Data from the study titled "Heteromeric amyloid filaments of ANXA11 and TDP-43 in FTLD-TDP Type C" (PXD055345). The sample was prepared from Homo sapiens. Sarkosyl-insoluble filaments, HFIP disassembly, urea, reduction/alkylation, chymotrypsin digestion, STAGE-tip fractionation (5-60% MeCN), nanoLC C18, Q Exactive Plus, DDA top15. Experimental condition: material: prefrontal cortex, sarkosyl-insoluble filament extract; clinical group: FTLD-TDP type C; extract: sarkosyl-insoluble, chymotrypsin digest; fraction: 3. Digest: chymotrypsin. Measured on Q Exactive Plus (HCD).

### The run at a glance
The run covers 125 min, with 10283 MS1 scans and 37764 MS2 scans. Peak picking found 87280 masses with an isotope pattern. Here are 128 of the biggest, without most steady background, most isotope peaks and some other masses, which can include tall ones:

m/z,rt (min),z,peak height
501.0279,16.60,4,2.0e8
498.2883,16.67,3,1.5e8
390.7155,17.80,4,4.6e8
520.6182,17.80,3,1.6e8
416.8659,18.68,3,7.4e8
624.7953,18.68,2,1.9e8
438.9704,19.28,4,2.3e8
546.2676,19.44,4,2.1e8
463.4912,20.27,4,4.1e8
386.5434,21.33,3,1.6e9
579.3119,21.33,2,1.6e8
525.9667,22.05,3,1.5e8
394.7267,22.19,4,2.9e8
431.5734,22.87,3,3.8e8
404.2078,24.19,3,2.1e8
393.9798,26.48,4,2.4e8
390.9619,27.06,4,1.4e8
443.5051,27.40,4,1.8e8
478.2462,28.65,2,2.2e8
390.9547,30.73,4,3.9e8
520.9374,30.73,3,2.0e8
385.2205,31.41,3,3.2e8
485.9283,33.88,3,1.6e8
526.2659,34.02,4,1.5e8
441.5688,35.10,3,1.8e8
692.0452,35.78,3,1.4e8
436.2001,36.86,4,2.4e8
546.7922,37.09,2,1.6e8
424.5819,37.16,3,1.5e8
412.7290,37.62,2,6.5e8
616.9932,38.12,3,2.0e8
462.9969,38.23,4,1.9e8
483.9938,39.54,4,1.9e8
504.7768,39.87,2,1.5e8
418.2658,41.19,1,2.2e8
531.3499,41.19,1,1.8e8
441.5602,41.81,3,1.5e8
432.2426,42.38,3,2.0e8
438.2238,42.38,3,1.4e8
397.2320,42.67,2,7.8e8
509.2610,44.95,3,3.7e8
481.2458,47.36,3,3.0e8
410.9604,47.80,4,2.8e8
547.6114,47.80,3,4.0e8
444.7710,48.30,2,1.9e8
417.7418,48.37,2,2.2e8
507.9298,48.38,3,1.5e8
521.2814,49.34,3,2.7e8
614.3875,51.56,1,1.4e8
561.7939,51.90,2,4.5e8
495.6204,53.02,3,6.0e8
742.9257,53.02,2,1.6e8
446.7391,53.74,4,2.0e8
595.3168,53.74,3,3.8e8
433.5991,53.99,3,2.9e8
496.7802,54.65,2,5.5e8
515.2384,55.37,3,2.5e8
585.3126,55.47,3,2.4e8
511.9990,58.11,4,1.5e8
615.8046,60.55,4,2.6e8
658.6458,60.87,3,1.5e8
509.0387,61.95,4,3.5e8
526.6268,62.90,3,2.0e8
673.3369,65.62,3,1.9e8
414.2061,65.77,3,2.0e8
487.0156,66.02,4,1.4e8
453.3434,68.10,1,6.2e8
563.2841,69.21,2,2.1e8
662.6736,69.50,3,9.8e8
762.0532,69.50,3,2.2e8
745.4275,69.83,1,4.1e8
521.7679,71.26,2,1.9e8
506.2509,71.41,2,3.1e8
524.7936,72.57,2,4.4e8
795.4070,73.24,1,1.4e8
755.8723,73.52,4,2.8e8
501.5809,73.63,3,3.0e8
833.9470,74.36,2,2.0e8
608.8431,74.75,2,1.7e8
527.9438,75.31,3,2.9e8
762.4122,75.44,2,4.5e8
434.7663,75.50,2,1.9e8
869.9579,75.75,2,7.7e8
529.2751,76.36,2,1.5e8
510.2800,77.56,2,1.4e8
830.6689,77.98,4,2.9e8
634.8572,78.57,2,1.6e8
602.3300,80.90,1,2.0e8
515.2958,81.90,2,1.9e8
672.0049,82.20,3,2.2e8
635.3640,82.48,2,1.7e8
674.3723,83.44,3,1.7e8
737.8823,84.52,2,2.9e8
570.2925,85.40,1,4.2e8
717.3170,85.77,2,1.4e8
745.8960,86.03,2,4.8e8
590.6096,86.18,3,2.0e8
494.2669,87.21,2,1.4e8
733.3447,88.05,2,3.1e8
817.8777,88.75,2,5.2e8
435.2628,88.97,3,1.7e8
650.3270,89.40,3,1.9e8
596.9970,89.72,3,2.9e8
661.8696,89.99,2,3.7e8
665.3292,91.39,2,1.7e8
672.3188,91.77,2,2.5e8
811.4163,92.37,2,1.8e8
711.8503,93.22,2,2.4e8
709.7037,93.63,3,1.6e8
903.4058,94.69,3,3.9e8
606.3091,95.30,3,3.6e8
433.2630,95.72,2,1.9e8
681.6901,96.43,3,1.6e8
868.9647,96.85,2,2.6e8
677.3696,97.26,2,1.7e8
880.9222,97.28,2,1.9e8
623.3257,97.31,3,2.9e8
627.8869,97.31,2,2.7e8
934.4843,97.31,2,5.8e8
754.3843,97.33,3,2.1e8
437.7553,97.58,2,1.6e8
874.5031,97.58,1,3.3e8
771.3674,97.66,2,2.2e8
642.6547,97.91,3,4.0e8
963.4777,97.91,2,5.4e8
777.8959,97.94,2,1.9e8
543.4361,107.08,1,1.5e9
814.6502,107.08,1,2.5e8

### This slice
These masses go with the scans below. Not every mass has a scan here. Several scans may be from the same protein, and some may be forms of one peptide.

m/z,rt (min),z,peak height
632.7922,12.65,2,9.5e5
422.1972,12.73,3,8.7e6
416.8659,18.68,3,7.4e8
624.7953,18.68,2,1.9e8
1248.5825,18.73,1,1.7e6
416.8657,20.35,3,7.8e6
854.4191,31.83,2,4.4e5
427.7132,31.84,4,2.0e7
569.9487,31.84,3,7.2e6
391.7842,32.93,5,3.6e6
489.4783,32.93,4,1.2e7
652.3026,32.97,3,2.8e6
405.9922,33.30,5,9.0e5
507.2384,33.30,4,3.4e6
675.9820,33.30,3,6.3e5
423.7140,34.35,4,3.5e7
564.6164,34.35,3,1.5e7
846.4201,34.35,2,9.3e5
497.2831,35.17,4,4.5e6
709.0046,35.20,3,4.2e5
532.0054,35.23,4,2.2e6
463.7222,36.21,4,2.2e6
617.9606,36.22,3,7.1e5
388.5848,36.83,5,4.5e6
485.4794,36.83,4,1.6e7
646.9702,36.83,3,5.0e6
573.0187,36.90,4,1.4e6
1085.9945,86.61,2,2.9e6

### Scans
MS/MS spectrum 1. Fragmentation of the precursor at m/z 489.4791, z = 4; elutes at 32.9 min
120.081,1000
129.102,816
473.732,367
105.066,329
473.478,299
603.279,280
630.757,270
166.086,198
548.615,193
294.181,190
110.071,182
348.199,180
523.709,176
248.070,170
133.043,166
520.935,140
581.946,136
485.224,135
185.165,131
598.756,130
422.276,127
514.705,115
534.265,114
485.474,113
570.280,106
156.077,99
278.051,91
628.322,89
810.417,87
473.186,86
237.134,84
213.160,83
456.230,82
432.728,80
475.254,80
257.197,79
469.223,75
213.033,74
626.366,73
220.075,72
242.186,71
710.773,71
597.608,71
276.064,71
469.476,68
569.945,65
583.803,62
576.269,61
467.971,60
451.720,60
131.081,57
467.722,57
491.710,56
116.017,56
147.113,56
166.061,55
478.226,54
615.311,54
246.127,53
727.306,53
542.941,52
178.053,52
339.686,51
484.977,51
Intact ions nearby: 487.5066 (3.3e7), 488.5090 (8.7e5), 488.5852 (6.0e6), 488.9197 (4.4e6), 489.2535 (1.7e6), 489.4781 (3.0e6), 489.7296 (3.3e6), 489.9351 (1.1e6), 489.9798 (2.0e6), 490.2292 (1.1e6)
What each peak is:
110.071	imm(H)
120.081	imm(F)
133.043	imm(C(cam))
166.086	y1
220.075	a2
248.070	b2
294.181	y2
339.686	y5-NH3²⁺
348.199	y5²⁺
422.276	y3
467.722	y14⁴⁺
467.971	y14⁴⁺ iso1
473.186	b7²⁺
473.478	p-CH4SO⁴⁺
473.732	p-CH4SO⁴⁺ iso1
475.254	y11³⁺
484.977	p-H2O⁴⁺
485.224	p-NH3⁴⁺
485.474	p-NH3⁴⁺ iso1
514.705	b8-H2O²⁺
520.935	y12³⁺
523.709	b8²⁺
569.945	y13³⁺
570.280	y13³⁺ iso1
630.757	b10²⁺
710.773	b11²⁺
810.417	y6
Peptide call: SC(cam)M(ox)HRQETVDC(cam)LKKF
Estimated probability: 0.95

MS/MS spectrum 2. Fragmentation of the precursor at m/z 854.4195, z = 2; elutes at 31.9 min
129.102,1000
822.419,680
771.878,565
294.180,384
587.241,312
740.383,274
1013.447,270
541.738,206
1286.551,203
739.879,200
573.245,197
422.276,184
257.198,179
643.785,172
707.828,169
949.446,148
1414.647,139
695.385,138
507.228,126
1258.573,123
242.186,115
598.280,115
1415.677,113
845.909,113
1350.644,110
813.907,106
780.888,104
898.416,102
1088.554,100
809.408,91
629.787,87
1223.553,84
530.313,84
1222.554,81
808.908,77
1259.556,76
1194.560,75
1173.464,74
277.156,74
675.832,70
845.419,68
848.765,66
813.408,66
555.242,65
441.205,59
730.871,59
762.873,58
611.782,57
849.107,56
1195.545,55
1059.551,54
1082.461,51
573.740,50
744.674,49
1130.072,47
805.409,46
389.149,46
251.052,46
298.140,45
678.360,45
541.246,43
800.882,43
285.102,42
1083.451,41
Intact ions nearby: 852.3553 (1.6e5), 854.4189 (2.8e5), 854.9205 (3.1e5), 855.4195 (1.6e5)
Relative to scan 1, this peptide measures about 247.06 Da lighter. Recurring here: that scan's y2 and y3. Shifted by that mass, divided by the ion's charge: scan 1's b10²⁺ to 507.228 (b8²⁺ here), b11²⁺ to 587.241 (b9²⁺ here).
What each peak is:
277.156	y2-NH3
285.102	b2
294.180	y2
389.149	internal DC(cam)L
422.276	y3
441.205	b3
507.228	b8²⁺
530.313	internal C(cam)LKK
587.241	b9²⁺
643.785	b10²⁺
678.360	y5-NH3
695.385	y5
707.828	b11²⁺
762.873	b12-H2O²⁺
771.878	b12²⁺
780.888	y12²⁺
822.419	p-CH4SO²⁺
845.419	p-H2O²⁺
845.909	p-NH3²⁺
898.416	b7
949.446	b8-CH4SO
1013.447	b8
1173.464	b9
1222.554	b10-CH4SO
1223.553	b10-CH4SO iso1
1286.551	b10
1414.647	b11
Peptide call: M(ox)HRQETVDC(cam)LKKF
Estimated probability: 0.98

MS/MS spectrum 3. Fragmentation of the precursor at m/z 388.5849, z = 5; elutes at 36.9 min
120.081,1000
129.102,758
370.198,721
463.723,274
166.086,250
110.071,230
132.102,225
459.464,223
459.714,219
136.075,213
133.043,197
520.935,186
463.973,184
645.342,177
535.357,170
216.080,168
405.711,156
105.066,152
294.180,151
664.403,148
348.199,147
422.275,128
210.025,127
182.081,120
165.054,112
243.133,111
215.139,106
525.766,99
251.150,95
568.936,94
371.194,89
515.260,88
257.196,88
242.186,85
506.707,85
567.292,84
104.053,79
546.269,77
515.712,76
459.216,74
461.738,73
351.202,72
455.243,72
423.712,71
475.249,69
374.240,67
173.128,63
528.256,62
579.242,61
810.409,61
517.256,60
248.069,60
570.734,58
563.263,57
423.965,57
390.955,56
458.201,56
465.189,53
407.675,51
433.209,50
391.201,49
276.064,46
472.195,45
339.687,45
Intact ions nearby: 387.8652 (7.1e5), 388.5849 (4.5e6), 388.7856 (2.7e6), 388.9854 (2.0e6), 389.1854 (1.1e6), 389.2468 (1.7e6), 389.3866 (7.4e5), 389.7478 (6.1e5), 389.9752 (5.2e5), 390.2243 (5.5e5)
Against scan 1, this peptide measures about 16.00 Da lighter. The peaks in common include that scan's b2, y1, y2, y3, y5²⁺, y6, y11³⁺ and y12³⁺. Moved by the same mass, divided by the ion's charge: scan 1's b7²⁺ to 465.189, b8²⁺ to 515.712.
What each peak is:
104.053	imm(M)
110.071	imm(H)
120.081	imm(F)
133.043	imm(C(cam))
166.086	y1
248.069	b2
294.180	y2
339.687	y5-NH3²⁺
348.199	y5²⁺
405.711	y6²⁺
422.275	y3
455.243	y7²⁺
465.189	b7²⁺
475.249	y11³⁺
506.707	b8-H2O²⁺
515.712	b8²⁺
520.935	y12³⁺
535.357	y4
810.409	y6
Peptide call: SC(cam)MHRQETVDC(cam)LKKF
Estimated probability: 0.99

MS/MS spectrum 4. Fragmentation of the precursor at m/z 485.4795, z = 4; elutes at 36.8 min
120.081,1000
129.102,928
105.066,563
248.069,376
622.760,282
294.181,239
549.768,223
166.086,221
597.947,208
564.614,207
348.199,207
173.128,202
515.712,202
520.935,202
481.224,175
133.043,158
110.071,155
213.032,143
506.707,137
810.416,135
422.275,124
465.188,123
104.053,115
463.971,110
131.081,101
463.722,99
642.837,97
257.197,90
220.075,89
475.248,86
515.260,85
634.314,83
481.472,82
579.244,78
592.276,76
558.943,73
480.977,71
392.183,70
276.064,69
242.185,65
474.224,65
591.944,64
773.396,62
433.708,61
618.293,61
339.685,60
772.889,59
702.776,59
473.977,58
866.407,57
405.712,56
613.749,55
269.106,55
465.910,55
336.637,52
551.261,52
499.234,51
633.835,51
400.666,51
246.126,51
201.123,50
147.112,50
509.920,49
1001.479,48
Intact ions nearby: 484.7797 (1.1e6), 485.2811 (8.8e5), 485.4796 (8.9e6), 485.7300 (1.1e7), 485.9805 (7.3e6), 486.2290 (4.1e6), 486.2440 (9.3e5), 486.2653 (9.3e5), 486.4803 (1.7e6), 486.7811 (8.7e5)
The same neutral mass as scan 3, in a different charge state and at about the same time. The peaks in common include that scan's y1, y2, y3, y5²⁺, y6, y6²⁺, y11³⁺ and y12³⁺.
What each peak is:
104.053	imm(M)
110.071	imm(H)
120.081	imm(F)
133.043	imm(C(cam))
166.086	y1
173.128	internal TV-CO
201.123	internal TV
220.075	a2
242.185	internal LK
248.069	b2
257.197	internal KK
269.106	internal MH
276.064	internal DC(cam)
294.181	y2
336.637	b5²⁺
339.685	y5-NH3²⁺
348.199	y5²⁺
400.666	b6²⁺
405.712	y6²⁺
422.275	y3
463.722	y14⁴⁺
463.971	y14⁴⁺ iso1
465.188	b7²⁺
475.248	y11³⁺
480.977	p-H2O⁴⁺
481.224	p-NH3⁴⁺
481.472	p-NH3⁴⁺ iso1
506.707	b8-H2O²⁺
515.260	internal RQET
515.712	b8²⁺
520.935	y12³⁺
564.614	y13³⁺
591.944	b14³⁺
592.276	b14³⁺ iso1
613.749	b10-H2O²⁺
622.760	b10²⁺
634.314	y10²⁺
702.776	b11²⁺
810.416	y6
Peptide call: SC(cam)MHRQETVDC(cam)LKKF
Estimated probability: 0.99

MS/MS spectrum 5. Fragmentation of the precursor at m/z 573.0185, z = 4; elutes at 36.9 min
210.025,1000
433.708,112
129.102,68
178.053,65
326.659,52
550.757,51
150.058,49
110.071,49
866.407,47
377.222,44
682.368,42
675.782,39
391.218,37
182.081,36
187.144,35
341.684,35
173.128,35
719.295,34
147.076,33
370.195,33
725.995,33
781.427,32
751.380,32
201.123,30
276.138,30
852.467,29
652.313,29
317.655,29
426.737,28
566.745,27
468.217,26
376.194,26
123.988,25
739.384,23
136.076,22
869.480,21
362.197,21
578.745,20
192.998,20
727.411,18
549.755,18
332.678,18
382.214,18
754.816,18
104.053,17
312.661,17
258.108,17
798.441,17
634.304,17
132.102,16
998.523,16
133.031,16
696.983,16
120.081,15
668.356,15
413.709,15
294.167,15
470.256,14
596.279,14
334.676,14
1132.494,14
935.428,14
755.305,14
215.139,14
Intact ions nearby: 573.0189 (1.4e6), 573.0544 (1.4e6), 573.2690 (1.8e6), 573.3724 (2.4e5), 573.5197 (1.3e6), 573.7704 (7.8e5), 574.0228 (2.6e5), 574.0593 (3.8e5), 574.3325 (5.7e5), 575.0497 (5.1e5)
What each peak is:
104.053	imm(M)
110.071	imm(H)
132.102	y1
173.128	a2
201.123	b2
332.678	b6-H2O²⁺
341.684	b6²⁺
382.214	b7-H2O²⁺
391.218	b7²⁺
426.737	b8²⁺
470.256	b9²⁺
550.757	y9²⁺
675.782	y11²⁺
682.368	b6
696.983	y18³⁺
719.295	y12²⁺
725.995	y19³⁺
754.816	y13²⁺
781.427	b7
852.467	b8
Peptide call: ISHRSTVASCM(ox)HRQETVDCL
Estimated probability: 0.90

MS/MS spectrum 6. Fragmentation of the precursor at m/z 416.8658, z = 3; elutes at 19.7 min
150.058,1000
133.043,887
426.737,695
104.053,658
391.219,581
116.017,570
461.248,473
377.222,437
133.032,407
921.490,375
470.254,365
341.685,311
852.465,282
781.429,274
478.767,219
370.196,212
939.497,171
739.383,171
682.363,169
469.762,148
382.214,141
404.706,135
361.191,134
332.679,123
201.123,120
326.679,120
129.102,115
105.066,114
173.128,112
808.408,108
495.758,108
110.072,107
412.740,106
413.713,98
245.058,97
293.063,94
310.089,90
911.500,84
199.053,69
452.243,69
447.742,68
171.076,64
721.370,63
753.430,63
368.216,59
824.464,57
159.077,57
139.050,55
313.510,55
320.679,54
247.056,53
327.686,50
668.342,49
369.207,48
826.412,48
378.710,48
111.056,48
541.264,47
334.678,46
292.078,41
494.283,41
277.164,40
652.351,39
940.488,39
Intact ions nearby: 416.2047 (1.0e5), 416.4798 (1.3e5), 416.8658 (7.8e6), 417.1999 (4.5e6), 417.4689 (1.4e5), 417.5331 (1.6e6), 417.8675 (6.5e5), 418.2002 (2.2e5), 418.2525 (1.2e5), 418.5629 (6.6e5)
Compared with scan 5, this peptide measures about 1040.47 Da lighter. Recurring here: that scan's b2, b6, b6²⁺, b7, b7²⁺, b8, b8²⁺ and b9²⁺.
What each peak is:
104.053	imm(M)
110.072	imm(H)
133.043	imm(C(cam))
150.058	y1
159.077	internal AS
173.128	a2
201.123	b2
292.078	y2-H2O
310.089	y2
332.679	b6-H2O²⁺
341.685	b6²⁺
382.214	b7-H2O²⁺
391.219	b7²⁺
426.737	b8²⁺
461.248	b9-H2O²⁺
470.254	b9²⁺
494.283	b4
541.264	b10-H2O²⁺
682.363	b6
781.429	b7
852.465	b8
911.500	a9
921.490	b9-H2O
939.497	b9
Peptide call: ISHRSTVASC(cam)M
Estimated probability: 0.99

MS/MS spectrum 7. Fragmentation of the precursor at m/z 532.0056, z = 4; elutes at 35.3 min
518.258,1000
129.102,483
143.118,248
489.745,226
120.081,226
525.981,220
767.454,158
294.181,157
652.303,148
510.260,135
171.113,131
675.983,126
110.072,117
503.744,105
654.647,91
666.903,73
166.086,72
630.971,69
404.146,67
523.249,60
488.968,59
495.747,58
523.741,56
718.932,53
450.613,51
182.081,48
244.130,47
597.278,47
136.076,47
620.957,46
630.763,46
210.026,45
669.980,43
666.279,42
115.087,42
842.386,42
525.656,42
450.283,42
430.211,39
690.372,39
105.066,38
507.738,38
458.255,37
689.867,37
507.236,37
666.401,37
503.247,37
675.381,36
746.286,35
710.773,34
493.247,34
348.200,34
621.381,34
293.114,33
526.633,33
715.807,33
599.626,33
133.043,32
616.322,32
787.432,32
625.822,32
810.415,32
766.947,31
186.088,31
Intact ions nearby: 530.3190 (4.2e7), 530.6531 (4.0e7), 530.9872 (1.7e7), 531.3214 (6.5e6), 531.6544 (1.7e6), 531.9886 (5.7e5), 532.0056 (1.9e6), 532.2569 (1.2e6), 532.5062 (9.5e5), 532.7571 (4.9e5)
Compared with scan 1, this peptide measures about 170.11 Da heavier. Recurring here: that scan's y1, y2, y5²⁺ and y6. Moved by the same mass, divided by the ion's charge: scan 1's b10²⁺ to 715.807 (b12²⁺ here).
What each peak is:
110.072	imm(H)
120.081	imm(F)
133.043	imm(C(cam))
143.118	a2
166.086	y1
171.113	b2
294.181	y2
348.200	y5²⁺
507.236	y16⁴⁺
652.303	y15³⁺
675.983	y16³⁺
715.807	b12²⁺
810.415	y6
Peptide call: VASC(cam)M(ox)HRQETVDC(cam)LKKF
Estimated probability: 0.90

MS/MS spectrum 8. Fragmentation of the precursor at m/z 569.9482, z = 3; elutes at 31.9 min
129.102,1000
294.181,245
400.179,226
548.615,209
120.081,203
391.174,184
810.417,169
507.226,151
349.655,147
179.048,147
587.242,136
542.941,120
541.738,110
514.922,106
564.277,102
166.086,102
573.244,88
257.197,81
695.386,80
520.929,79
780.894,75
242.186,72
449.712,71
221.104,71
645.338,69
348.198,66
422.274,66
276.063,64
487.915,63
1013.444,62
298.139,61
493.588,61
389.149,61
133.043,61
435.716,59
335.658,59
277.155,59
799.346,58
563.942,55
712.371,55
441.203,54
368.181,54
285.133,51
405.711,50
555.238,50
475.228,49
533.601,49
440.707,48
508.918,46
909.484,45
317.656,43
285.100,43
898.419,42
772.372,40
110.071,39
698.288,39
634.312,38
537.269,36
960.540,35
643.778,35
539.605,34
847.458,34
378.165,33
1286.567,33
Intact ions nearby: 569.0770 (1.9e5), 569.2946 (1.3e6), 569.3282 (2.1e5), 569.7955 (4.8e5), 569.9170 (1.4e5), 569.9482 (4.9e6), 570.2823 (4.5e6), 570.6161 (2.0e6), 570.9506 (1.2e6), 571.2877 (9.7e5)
The same neutral mass as scan 2, in a different charge state and at about the same time. The peaks in common include that scan's b8²⁺, b9²⁺, b10, b10²⁺, y2, y3, y5 and y12²⁺.
What each peak is:
110.071	imm(H)
120.081	imm(F)
133.043	imm(C(cam))
166.086	y1
221.104	b3²⁺
242.186	internal LK
257.197	internal KK
276.063	internal DC(cam)
277.155	y2-NH3
285.100	b2
285.133	b4²⁺
294.181	y2
348.198	y5²⁺
349.655	b5²⁺
389.149	internal DC(cam)L
391.174	b6-H2O²⁺
400.179	b6²⁺
405.711	y6²⁺
422.274	y3
440.707	b7-H2O²⁺
441.203	b3
449.712	b7²⁺
507.226	b8²⁺
548.615	p-CH4SO³⁺
563.942	p-H2O³⁺
564.277	p-NH3³⁺
587.242	b9²⁺
634.312	y10²⁺
643.778	b10²⁺
695.386	y5
712.371	y11²⁺
780.894	y12²⁺
799.346	b6
810.417	y6
898.419	b7
909.484	y7
1013.444	b8
1286.567	b10
Peptide call: M(ox)HRQETVDC(cam)LKKF
Estimated probability: 0.98

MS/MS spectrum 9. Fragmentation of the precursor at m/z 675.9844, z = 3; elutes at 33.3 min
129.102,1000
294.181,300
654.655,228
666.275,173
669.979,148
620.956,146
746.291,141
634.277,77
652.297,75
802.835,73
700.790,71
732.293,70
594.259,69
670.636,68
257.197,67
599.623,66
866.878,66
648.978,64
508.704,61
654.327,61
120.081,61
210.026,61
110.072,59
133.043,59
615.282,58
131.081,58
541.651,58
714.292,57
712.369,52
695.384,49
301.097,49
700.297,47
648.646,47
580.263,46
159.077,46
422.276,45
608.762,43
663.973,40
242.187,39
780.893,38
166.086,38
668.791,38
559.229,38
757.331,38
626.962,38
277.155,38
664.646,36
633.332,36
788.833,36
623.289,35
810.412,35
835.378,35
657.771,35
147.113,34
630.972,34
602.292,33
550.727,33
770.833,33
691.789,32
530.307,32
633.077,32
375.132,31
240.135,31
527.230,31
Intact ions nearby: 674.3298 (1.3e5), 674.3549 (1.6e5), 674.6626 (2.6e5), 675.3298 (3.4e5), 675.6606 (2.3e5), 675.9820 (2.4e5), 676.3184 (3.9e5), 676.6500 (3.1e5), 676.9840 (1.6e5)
Against scan 1, the neutral mass is about 71.04 Da heavier. The peaks in common include scan 1's y1, y2, y3 and y6. Moved by the same mass, divided by the ion's charge: that scan's b7²⁺ to 508.704 (b8²⁺ here), b8²⁺ to 559.229 (b9²⁺ here), b10²⁺ to 666.275 (b11²⁺ here), b11²⁺ to 746.291 (b12²⁺ here).
What each peak is:
110.072	imm(H)
120.081	imm(F)
131.081	a2
133.043	imm(C(cam))
159.077	b2
166.086	y1
277.155	y2-NH3
294.181	y2
301.097	b3-H2O
375.132	internal VDC(cam)
422.276	y3
508.704	b8²⁺
530.307	internal C(cam)LKK
559.229	b9²⁺
608.762	b10²⁺
623.289	y14³⁺
652.297	y15³⁺
666.275	b11²⁺
669.979	p-H2O³⁺
695.384	y5
712.369	y11²⁺
746.291	b12²⁺
780.893	y12²⁺
802.835	b13²⁺
810.412	y6
866.878	b14²⁺
Peptide call: ASC(cam)M(ox)HRQETVDC(cam)LKKF
Estimated probability: 0.98

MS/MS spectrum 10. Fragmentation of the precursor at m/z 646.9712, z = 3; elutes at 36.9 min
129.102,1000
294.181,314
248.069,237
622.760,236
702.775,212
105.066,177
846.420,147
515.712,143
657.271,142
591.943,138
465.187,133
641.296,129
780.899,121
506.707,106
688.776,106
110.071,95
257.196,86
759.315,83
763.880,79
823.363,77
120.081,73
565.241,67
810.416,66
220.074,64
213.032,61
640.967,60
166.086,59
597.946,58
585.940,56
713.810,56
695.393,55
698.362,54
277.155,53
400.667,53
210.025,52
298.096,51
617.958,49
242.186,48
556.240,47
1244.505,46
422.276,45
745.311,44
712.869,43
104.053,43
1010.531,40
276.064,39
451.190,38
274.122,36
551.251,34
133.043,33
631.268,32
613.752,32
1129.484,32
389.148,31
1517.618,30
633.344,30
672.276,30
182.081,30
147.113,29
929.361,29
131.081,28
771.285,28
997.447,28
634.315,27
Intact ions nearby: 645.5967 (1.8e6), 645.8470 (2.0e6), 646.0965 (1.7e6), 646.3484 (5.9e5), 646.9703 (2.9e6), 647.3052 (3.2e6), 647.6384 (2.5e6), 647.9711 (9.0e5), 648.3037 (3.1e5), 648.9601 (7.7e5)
Same neutral mass as scan 4, at another charge and at about the same time. Recurring here: scan 4's b8²⁺, b10²⁺, b11²⁺, y1, y2, y3, y6 and y10²⁺.
What each peak is:
104.053	imm(M)
110.071	imm(H)
120.081	imm(F)
133.043	imm(C(cam))
166.086	y1
220.074	a2
242.186	internal LK
248.069	b2
257.196	internal KK
274.122	internal C(cam)L
276.064	internal DC(cam)
277.155	y2-NH3
294.181	y2
389.148	internal DC(cam)L
400.667	b6²⁺
422.276	y3
465.187	b7²⁺
506.707	b8-H2O²⁺
515.712	b8²⁺
556.240	b9-H2O²⁺
565.241	b9²⁺
613.752	b10-H2O²⁺
617.958	y14³⁺
622.760	b10²⁺
634.315	y10²⁺
640.967	p-H2O³⁺
641.296	p-NH3³⁺
695.393	y5
702.775	b11²⁺
759.315	b12²⁺
780.899	y12²⁺
810.416	y6
823.363	b13²⁺
846.420	y13²⁺
929.361	b7
1010.531	y8
1129.484	b9
1244.505	b10
1517.618	b12
Peptide call: SC(cam)MHRQETVDC(cam)LKKF
Estimated probability: 0.99

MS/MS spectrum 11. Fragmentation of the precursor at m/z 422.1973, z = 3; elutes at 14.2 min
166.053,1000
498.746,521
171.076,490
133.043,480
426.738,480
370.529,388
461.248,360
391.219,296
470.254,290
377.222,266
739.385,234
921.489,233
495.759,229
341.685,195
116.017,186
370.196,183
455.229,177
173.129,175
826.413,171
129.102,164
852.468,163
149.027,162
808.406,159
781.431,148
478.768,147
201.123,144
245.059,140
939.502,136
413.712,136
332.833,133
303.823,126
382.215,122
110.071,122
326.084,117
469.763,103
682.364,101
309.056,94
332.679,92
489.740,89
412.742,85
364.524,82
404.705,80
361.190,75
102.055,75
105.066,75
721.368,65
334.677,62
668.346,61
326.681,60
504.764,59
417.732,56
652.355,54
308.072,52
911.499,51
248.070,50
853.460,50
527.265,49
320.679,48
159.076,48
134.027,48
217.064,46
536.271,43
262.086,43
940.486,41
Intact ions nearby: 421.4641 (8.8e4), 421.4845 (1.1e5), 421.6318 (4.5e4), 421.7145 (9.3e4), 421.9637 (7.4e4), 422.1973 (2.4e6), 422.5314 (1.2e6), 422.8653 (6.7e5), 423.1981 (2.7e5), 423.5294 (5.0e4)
Against scan 6, this peptide measures about 15.99 Da heavier. Recurring here: scan 6's b6, b6²⁺, b7, b7²⁺, b8, b8²⁺, b9 and b9²⁺. Moved by the same mass: scan 6's y1 to 166.053, y2 to 326.084.
What each peak is:
102.055	y1-CH4SO
110.071	imm(H)
133.043	imm(C(cam))
159.076	internal AS
166.053	y1
173.129	a2
201.123	b2
248.070	internal SC(cam)
262.086	y2-CH4SO
308.072	y2-H2O
326.084	y2
332.679	b6-H2O²⁺
341.685	b6²⁺
382.215	b7-H2O²⁺
391.219	b7²⁺
417.732	b8-H2O²⁺
426.738	b8²⁺
461.248	b9-H2O²⁺
470.254	b9²⁺
682.364	b6
781.431	b7
852.468	b8
921.489	b9-H2O
939.502	b9
Peptide call: ISHRSTVASC(cam)M(ox)
Estimated probability: 0.99

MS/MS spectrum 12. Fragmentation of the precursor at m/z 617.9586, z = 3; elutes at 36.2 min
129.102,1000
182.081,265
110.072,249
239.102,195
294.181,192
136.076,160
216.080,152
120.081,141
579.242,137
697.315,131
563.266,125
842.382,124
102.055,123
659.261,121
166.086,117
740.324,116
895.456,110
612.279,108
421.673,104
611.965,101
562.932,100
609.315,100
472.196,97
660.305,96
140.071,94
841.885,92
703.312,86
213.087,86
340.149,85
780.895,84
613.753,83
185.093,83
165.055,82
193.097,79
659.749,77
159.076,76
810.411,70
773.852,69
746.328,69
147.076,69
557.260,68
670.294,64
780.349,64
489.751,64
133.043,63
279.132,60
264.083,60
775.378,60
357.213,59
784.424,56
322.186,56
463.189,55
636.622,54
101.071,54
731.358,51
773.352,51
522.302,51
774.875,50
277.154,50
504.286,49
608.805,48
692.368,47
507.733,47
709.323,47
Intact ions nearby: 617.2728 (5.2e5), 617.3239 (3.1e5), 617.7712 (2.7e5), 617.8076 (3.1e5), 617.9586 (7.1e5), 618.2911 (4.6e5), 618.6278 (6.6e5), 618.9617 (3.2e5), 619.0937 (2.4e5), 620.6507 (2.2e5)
Relative to scan 3, this peptide measures about 87.03 Da lighter. The peaks in common include that scan's y1, y2 and y6. Moved by the same mass, divided by the ion's charge: that scan's b7²⁺ to 421.673 (b6²⁺ here), b8²⁺ to 472.196 (b7²⁺ here).
What each peak is:
101.071	imm(Q)
102.055	imm(E)
110.072	imm(H)
120.081	imm(F)
133.043	a1
166.086	y1
264.083	a2
277.154	y2-NH3
294.181	y2
421.673	b6²⁺
463.189	b7-H2O²⁺
472.196	b7²⁺
579.242	b9²⁺
612.279	p-NH3³⁺
659.261	b10²⁺
780.895	y12²⁺
810.411	y6
Peptide call: C(cam)MHRQETVDC(cam)LKKF
Estimated probability: 0.99

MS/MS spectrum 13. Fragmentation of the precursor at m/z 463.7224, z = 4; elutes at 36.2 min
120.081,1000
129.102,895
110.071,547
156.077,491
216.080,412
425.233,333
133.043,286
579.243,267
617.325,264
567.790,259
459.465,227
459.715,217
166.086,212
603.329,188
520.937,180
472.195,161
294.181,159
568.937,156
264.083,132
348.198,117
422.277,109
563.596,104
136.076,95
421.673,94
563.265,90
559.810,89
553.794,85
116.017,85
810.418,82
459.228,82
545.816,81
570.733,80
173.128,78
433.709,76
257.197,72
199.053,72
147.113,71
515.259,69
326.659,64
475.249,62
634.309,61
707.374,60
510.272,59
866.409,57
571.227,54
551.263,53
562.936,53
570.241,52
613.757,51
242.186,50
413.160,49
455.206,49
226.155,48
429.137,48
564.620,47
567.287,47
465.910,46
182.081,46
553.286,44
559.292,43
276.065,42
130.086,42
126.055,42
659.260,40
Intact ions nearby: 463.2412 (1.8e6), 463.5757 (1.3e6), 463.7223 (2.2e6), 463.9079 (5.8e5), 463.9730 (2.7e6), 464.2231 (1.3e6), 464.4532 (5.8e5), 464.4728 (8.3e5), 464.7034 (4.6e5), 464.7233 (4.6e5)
Same neutral mass as scan 12, in a different charge state and at about the same time. Recurring here: that scan's b6²⁺, b7²⁺, b9²⁺, b10²⁺, y1, y2 and y6.
What each peak is:
110.071	imm(H)
120.081	imm(F)
133.043	a1
166.086	y1
242.186	internal LK
257.197	internal KK
264.083	a2
276.065	internal DC(cam)
294.181	y2
348.198	y5²⁺
413.160	b6-NH3²⁺
421.673	b6²⁺
422.277	y3
429.137	b3
459.465	p-NH3⁴⁺
459.715	p-NH3⁴⁺ iso1
472.195	b7²⁺
475.249	y11³⁺
515.259	internal RQET
520.937	y12³⁺
562.936	b13³⁺
563.265	b13³⁺ iso1
563.596	b13³⁺ iso2
564.620	y13³⁺
570.241	b9-H2O²⁺
570.733	b9-NH3²⁺
579.243	b9²⁺
659.260	b10²⁺
810.418	y6
Peptide call: C(cam)MHRQETVDC(cam)LKKF
Estimated probability: 0.99

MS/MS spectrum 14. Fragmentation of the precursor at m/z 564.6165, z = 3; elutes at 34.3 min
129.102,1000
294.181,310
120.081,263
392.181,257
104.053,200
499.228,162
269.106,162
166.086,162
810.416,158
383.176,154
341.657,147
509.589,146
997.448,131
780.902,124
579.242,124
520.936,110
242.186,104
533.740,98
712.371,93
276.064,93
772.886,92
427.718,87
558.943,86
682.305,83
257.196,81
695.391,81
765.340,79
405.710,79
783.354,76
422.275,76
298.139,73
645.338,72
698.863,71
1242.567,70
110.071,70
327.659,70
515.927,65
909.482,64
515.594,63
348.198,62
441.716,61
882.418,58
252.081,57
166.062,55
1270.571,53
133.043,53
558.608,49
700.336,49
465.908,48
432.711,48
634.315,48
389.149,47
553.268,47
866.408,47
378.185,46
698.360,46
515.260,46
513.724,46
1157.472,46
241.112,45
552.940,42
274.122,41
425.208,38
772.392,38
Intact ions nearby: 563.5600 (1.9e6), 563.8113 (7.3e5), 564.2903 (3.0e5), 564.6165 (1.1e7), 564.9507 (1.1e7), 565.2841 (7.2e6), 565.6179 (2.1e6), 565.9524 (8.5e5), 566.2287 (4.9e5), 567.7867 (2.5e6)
Relative to scan 8, this peptide measures about 16.00 Da lighter. Recurring here: that scan's y5, y5²⁺, y6, y6²⁺, y7, y10²⁺, y11²⁺ and y12²⁺. Moved by the same mass, divided by the ion's charge: that scan's b2 to 269.106, b3 to 425.208, b5²⁺ to 341.657, b6 to 783.354, b6²⁺ to 392.181.
What each peak is:
104.053	imm(M)
110.071	imm(H)
120.081	imm(F)
133.043	imm(C(cam))
166.086	y1
241.112	a2
242.186	internal LK
257.196	internal KK
269.106	b2
274.122	internal C(cam)L
276.064	internal DC(cam)
294.181	y2
341.657	b5²⁺
348.198	y5²⁺
383.176	b6-H2O²⁺
389.149	internal DC(cam)L
392.181	b6²⁺
405.710	y6²⁺
422.275	y3
425.208	b3
432.711	b7-H2O²⁺
441.716	b7²⁺
499.228	b8²⁺
520.936	y12³⁺
553.268	b4
558.608	p-H2O³⁺
558.943	p-NH3³⁺
579.242	b9²⁺
634.315	y10²⁺
682.305	b5
695.391	y5
712.371	y11²⁺
765.340	b6-H2O
772.392	y12-NH3²⁺
780.902	y12²⁺
783.354	b6
810.416	y6
882.418	b7
909.482	y7
997.448	b8
1157.472	b9
1242.567	a10
1270.571	b10
Peptide call: MHRQETVDC(cam)LKKF
Estimated probability: 0.99

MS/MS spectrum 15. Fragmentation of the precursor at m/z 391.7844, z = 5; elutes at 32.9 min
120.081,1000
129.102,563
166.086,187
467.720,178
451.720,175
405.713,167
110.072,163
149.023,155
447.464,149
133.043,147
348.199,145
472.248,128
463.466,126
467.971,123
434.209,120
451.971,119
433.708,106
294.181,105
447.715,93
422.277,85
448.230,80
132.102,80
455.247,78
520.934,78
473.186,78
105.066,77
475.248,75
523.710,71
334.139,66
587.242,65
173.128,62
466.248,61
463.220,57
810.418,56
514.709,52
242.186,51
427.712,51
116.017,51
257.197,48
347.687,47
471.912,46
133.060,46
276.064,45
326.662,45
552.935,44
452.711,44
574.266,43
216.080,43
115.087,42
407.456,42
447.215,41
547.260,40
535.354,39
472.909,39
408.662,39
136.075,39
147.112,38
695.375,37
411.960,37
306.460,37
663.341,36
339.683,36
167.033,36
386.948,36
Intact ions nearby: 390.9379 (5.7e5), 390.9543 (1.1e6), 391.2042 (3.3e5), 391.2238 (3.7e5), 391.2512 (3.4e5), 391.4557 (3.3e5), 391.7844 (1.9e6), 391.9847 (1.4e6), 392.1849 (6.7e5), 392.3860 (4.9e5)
Same neutral mass as scan 1, at another charge and at about the same time. Shared peaks include scan 1's b8²⁺, y1, y2, y3, y5²⁺, y6, y11³⁺ and y12³⁺.
What each peak is:
110.072	imm(H)
120.081	imm(F)
133.043	imm(C(cam))
166.086	y1
294.181	y2
339.683	y5-NH3²⁺
348.199	y5²⁺
405.713	y6²⁺
408.662	b6²⁺
422.277	y3
455.247	y7²⁺
473.186	b7²⁺
475.248	y11³⁺
514.709	b8-H2O²⁺
520.934	y12³⁺
523.710	b8²⁺
810.418	y6
Peptide call: SC(cam)M(ox)HRQETVDC(cam)LKKF
Estimated probability: 0.98

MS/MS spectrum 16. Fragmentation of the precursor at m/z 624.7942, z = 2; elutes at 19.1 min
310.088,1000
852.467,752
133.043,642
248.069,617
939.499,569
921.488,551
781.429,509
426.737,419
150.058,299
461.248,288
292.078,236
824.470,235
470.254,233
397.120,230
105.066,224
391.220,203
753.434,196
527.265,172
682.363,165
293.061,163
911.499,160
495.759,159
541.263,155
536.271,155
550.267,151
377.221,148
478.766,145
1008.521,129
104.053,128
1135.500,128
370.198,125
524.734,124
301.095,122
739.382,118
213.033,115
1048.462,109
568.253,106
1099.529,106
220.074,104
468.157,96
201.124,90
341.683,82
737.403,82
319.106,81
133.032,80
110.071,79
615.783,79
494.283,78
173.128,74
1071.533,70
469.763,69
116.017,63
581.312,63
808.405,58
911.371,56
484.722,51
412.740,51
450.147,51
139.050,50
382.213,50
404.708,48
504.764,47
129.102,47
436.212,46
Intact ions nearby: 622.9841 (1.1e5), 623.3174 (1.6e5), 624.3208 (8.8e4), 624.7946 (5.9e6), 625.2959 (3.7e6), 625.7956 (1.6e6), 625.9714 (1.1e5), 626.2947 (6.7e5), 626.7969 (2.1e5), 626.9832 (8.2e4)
Same neutral mass as scan 6, at another charge. Recurring here: scan 6's b7, b7²⁺, b8, b8²⁺, b9, b9²⁺, y1 and y2.
What each peak is:
104.053	imm(M)
110.071	imm(H)
133.043	imm(C(cam))
150.058	y1
173.128	a2
201.124	b2
220.074	internal SC(cam)-CO
248.069	internal SC(cam)
292.078	y2-H2O
301.095	internal ASC(cam)-H2O
310.088	y2
319.106	internal ASC(cam)
341.683	b6²⁺
382.213	b7-H2O²⁺
391.220	b7²⁺
397.120	y3
426.737	b8²⁺
450.147	y4-H2O
461.248	b9-H2O²⁺
468.157	y4
470.254	b9²⁺
494.283	b4
524.734	y9²⁺
541.263	b10-H2O²⁺
550.267	b10²⁺
568.253	y10²⁺
581.312	b5
615.783	p-H2O²⁺
682.363	b6
753.434	a7
781.429	b7
824.470	a8
852.467	b8
911.499	a9
921.488	b9-H2O
939.499	b9
1048.462	y9
1071.533	a10
1099.529	b10
1135.500	y10
Peptide call: ISHRSTVASC(cam)M
Estimated probability: 0.99

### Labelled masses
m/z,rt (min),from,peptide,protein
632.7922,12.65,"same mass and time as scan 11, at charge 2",ISHRSTVASC(cam)M(ox),CAMK2A
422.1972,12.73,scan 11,ISHRSTVASC(cam)M(ox),CAMK2A
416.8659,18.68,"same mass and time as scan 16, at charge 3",ISHRSTVASC(cam)M,CAMK2A
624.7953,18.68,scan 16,ISHRSTVASC(cam)M,CAMK2A
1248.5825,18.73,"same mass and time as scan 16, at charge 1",ISHRSTVASC(cam)M,CAMK2A
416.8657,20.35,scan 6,ISHRSTVASC(cam)M,CAMK2A
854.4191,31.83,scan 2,M(ox)HRQETVDC(cam)LKKF,CAMK2A (or a close relative)
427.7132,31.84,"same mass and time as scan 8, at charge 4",M(ox)HRQETVDC(cam)LKKF,CAMK2A (or a close relative)
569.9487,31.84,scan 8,M(ox)HRQETVDC(cam)LKKF,CAMK2A (or a close relative)
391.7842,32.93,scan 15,SC(cam)M(ox)HRQETVDC(cam)LKKF,CAMK2A
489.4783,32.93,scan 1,SC(cam)M(ox)HRQETVDC(cam)LKKF,CAMK2A
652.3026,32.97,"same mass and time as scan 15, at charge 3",SC(cam)M(ox)HRQETVDC(cam)LKKF,CAMK2A
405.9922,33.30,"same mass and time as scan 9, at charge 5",ASC(cam)M(ox)HRQETVDC(cam)LKKF,CAMK2A
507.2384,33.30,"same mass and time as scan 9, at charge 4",ASC(cam)M(ox)HRQETVDC(cam)LKKF,CAMK2A
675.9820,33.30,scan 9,ASC(cam)M(ox)HRQETVDC(cam)LKKF,CAMK2A
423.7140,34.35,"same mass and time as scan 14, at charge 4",MHRQETVDC(cam)LKKF,CAMK2A (or a close relative)
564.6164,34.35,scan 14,MHRQETVDC(cam)LKKF,CAMK2A (or a close relative)
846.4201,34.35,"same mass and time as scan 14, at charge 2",MHRQETVDC(cam)LKKF,CAMK2A (or a close relative)
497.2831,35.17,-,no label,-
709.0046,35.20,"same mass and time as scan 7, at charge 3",VASC(cam)M(ox)HRQETVDC(cam)LKKF,CAMK2A
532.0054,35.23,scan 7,VASC(cam)M(ox)HRQETVDC(cam)LKKF,CAMK2A
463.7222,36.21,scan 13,C(cam)MHRQETVDC(cam)LKKF,CAMK2A
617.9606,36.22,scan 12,C(cam)MHRQETVDC(cam)LKKF,CAMK2A
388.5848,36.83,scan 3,SC(cam)MHRQETVDC(cam)LKKF,CAMK2A
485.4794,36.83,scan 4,SC(cam)MHRQETVDC(cam)LKKF,CAMK2A
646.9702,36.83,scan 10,SC(cam)MHRQETVDC(cam)LKKF,CAMK2A
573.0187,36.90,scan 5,ISHRSTVASCM(ox)HRQETVDCL,CAMK2A
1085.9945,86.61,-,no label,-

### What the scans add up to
- Scans 1, 2, 3, 4, 5, 6, 7, 8, 9, 10, 11, 12, 13, 14, 15 and 16: 7 peptides of Calcium/calmodulin-dependent protein kinase type II subunit alpha (CAMK2A, Q9UQM7). These scans cover residues 271-293 of its 478 residues. 1 of the peptides could also come from a close relative.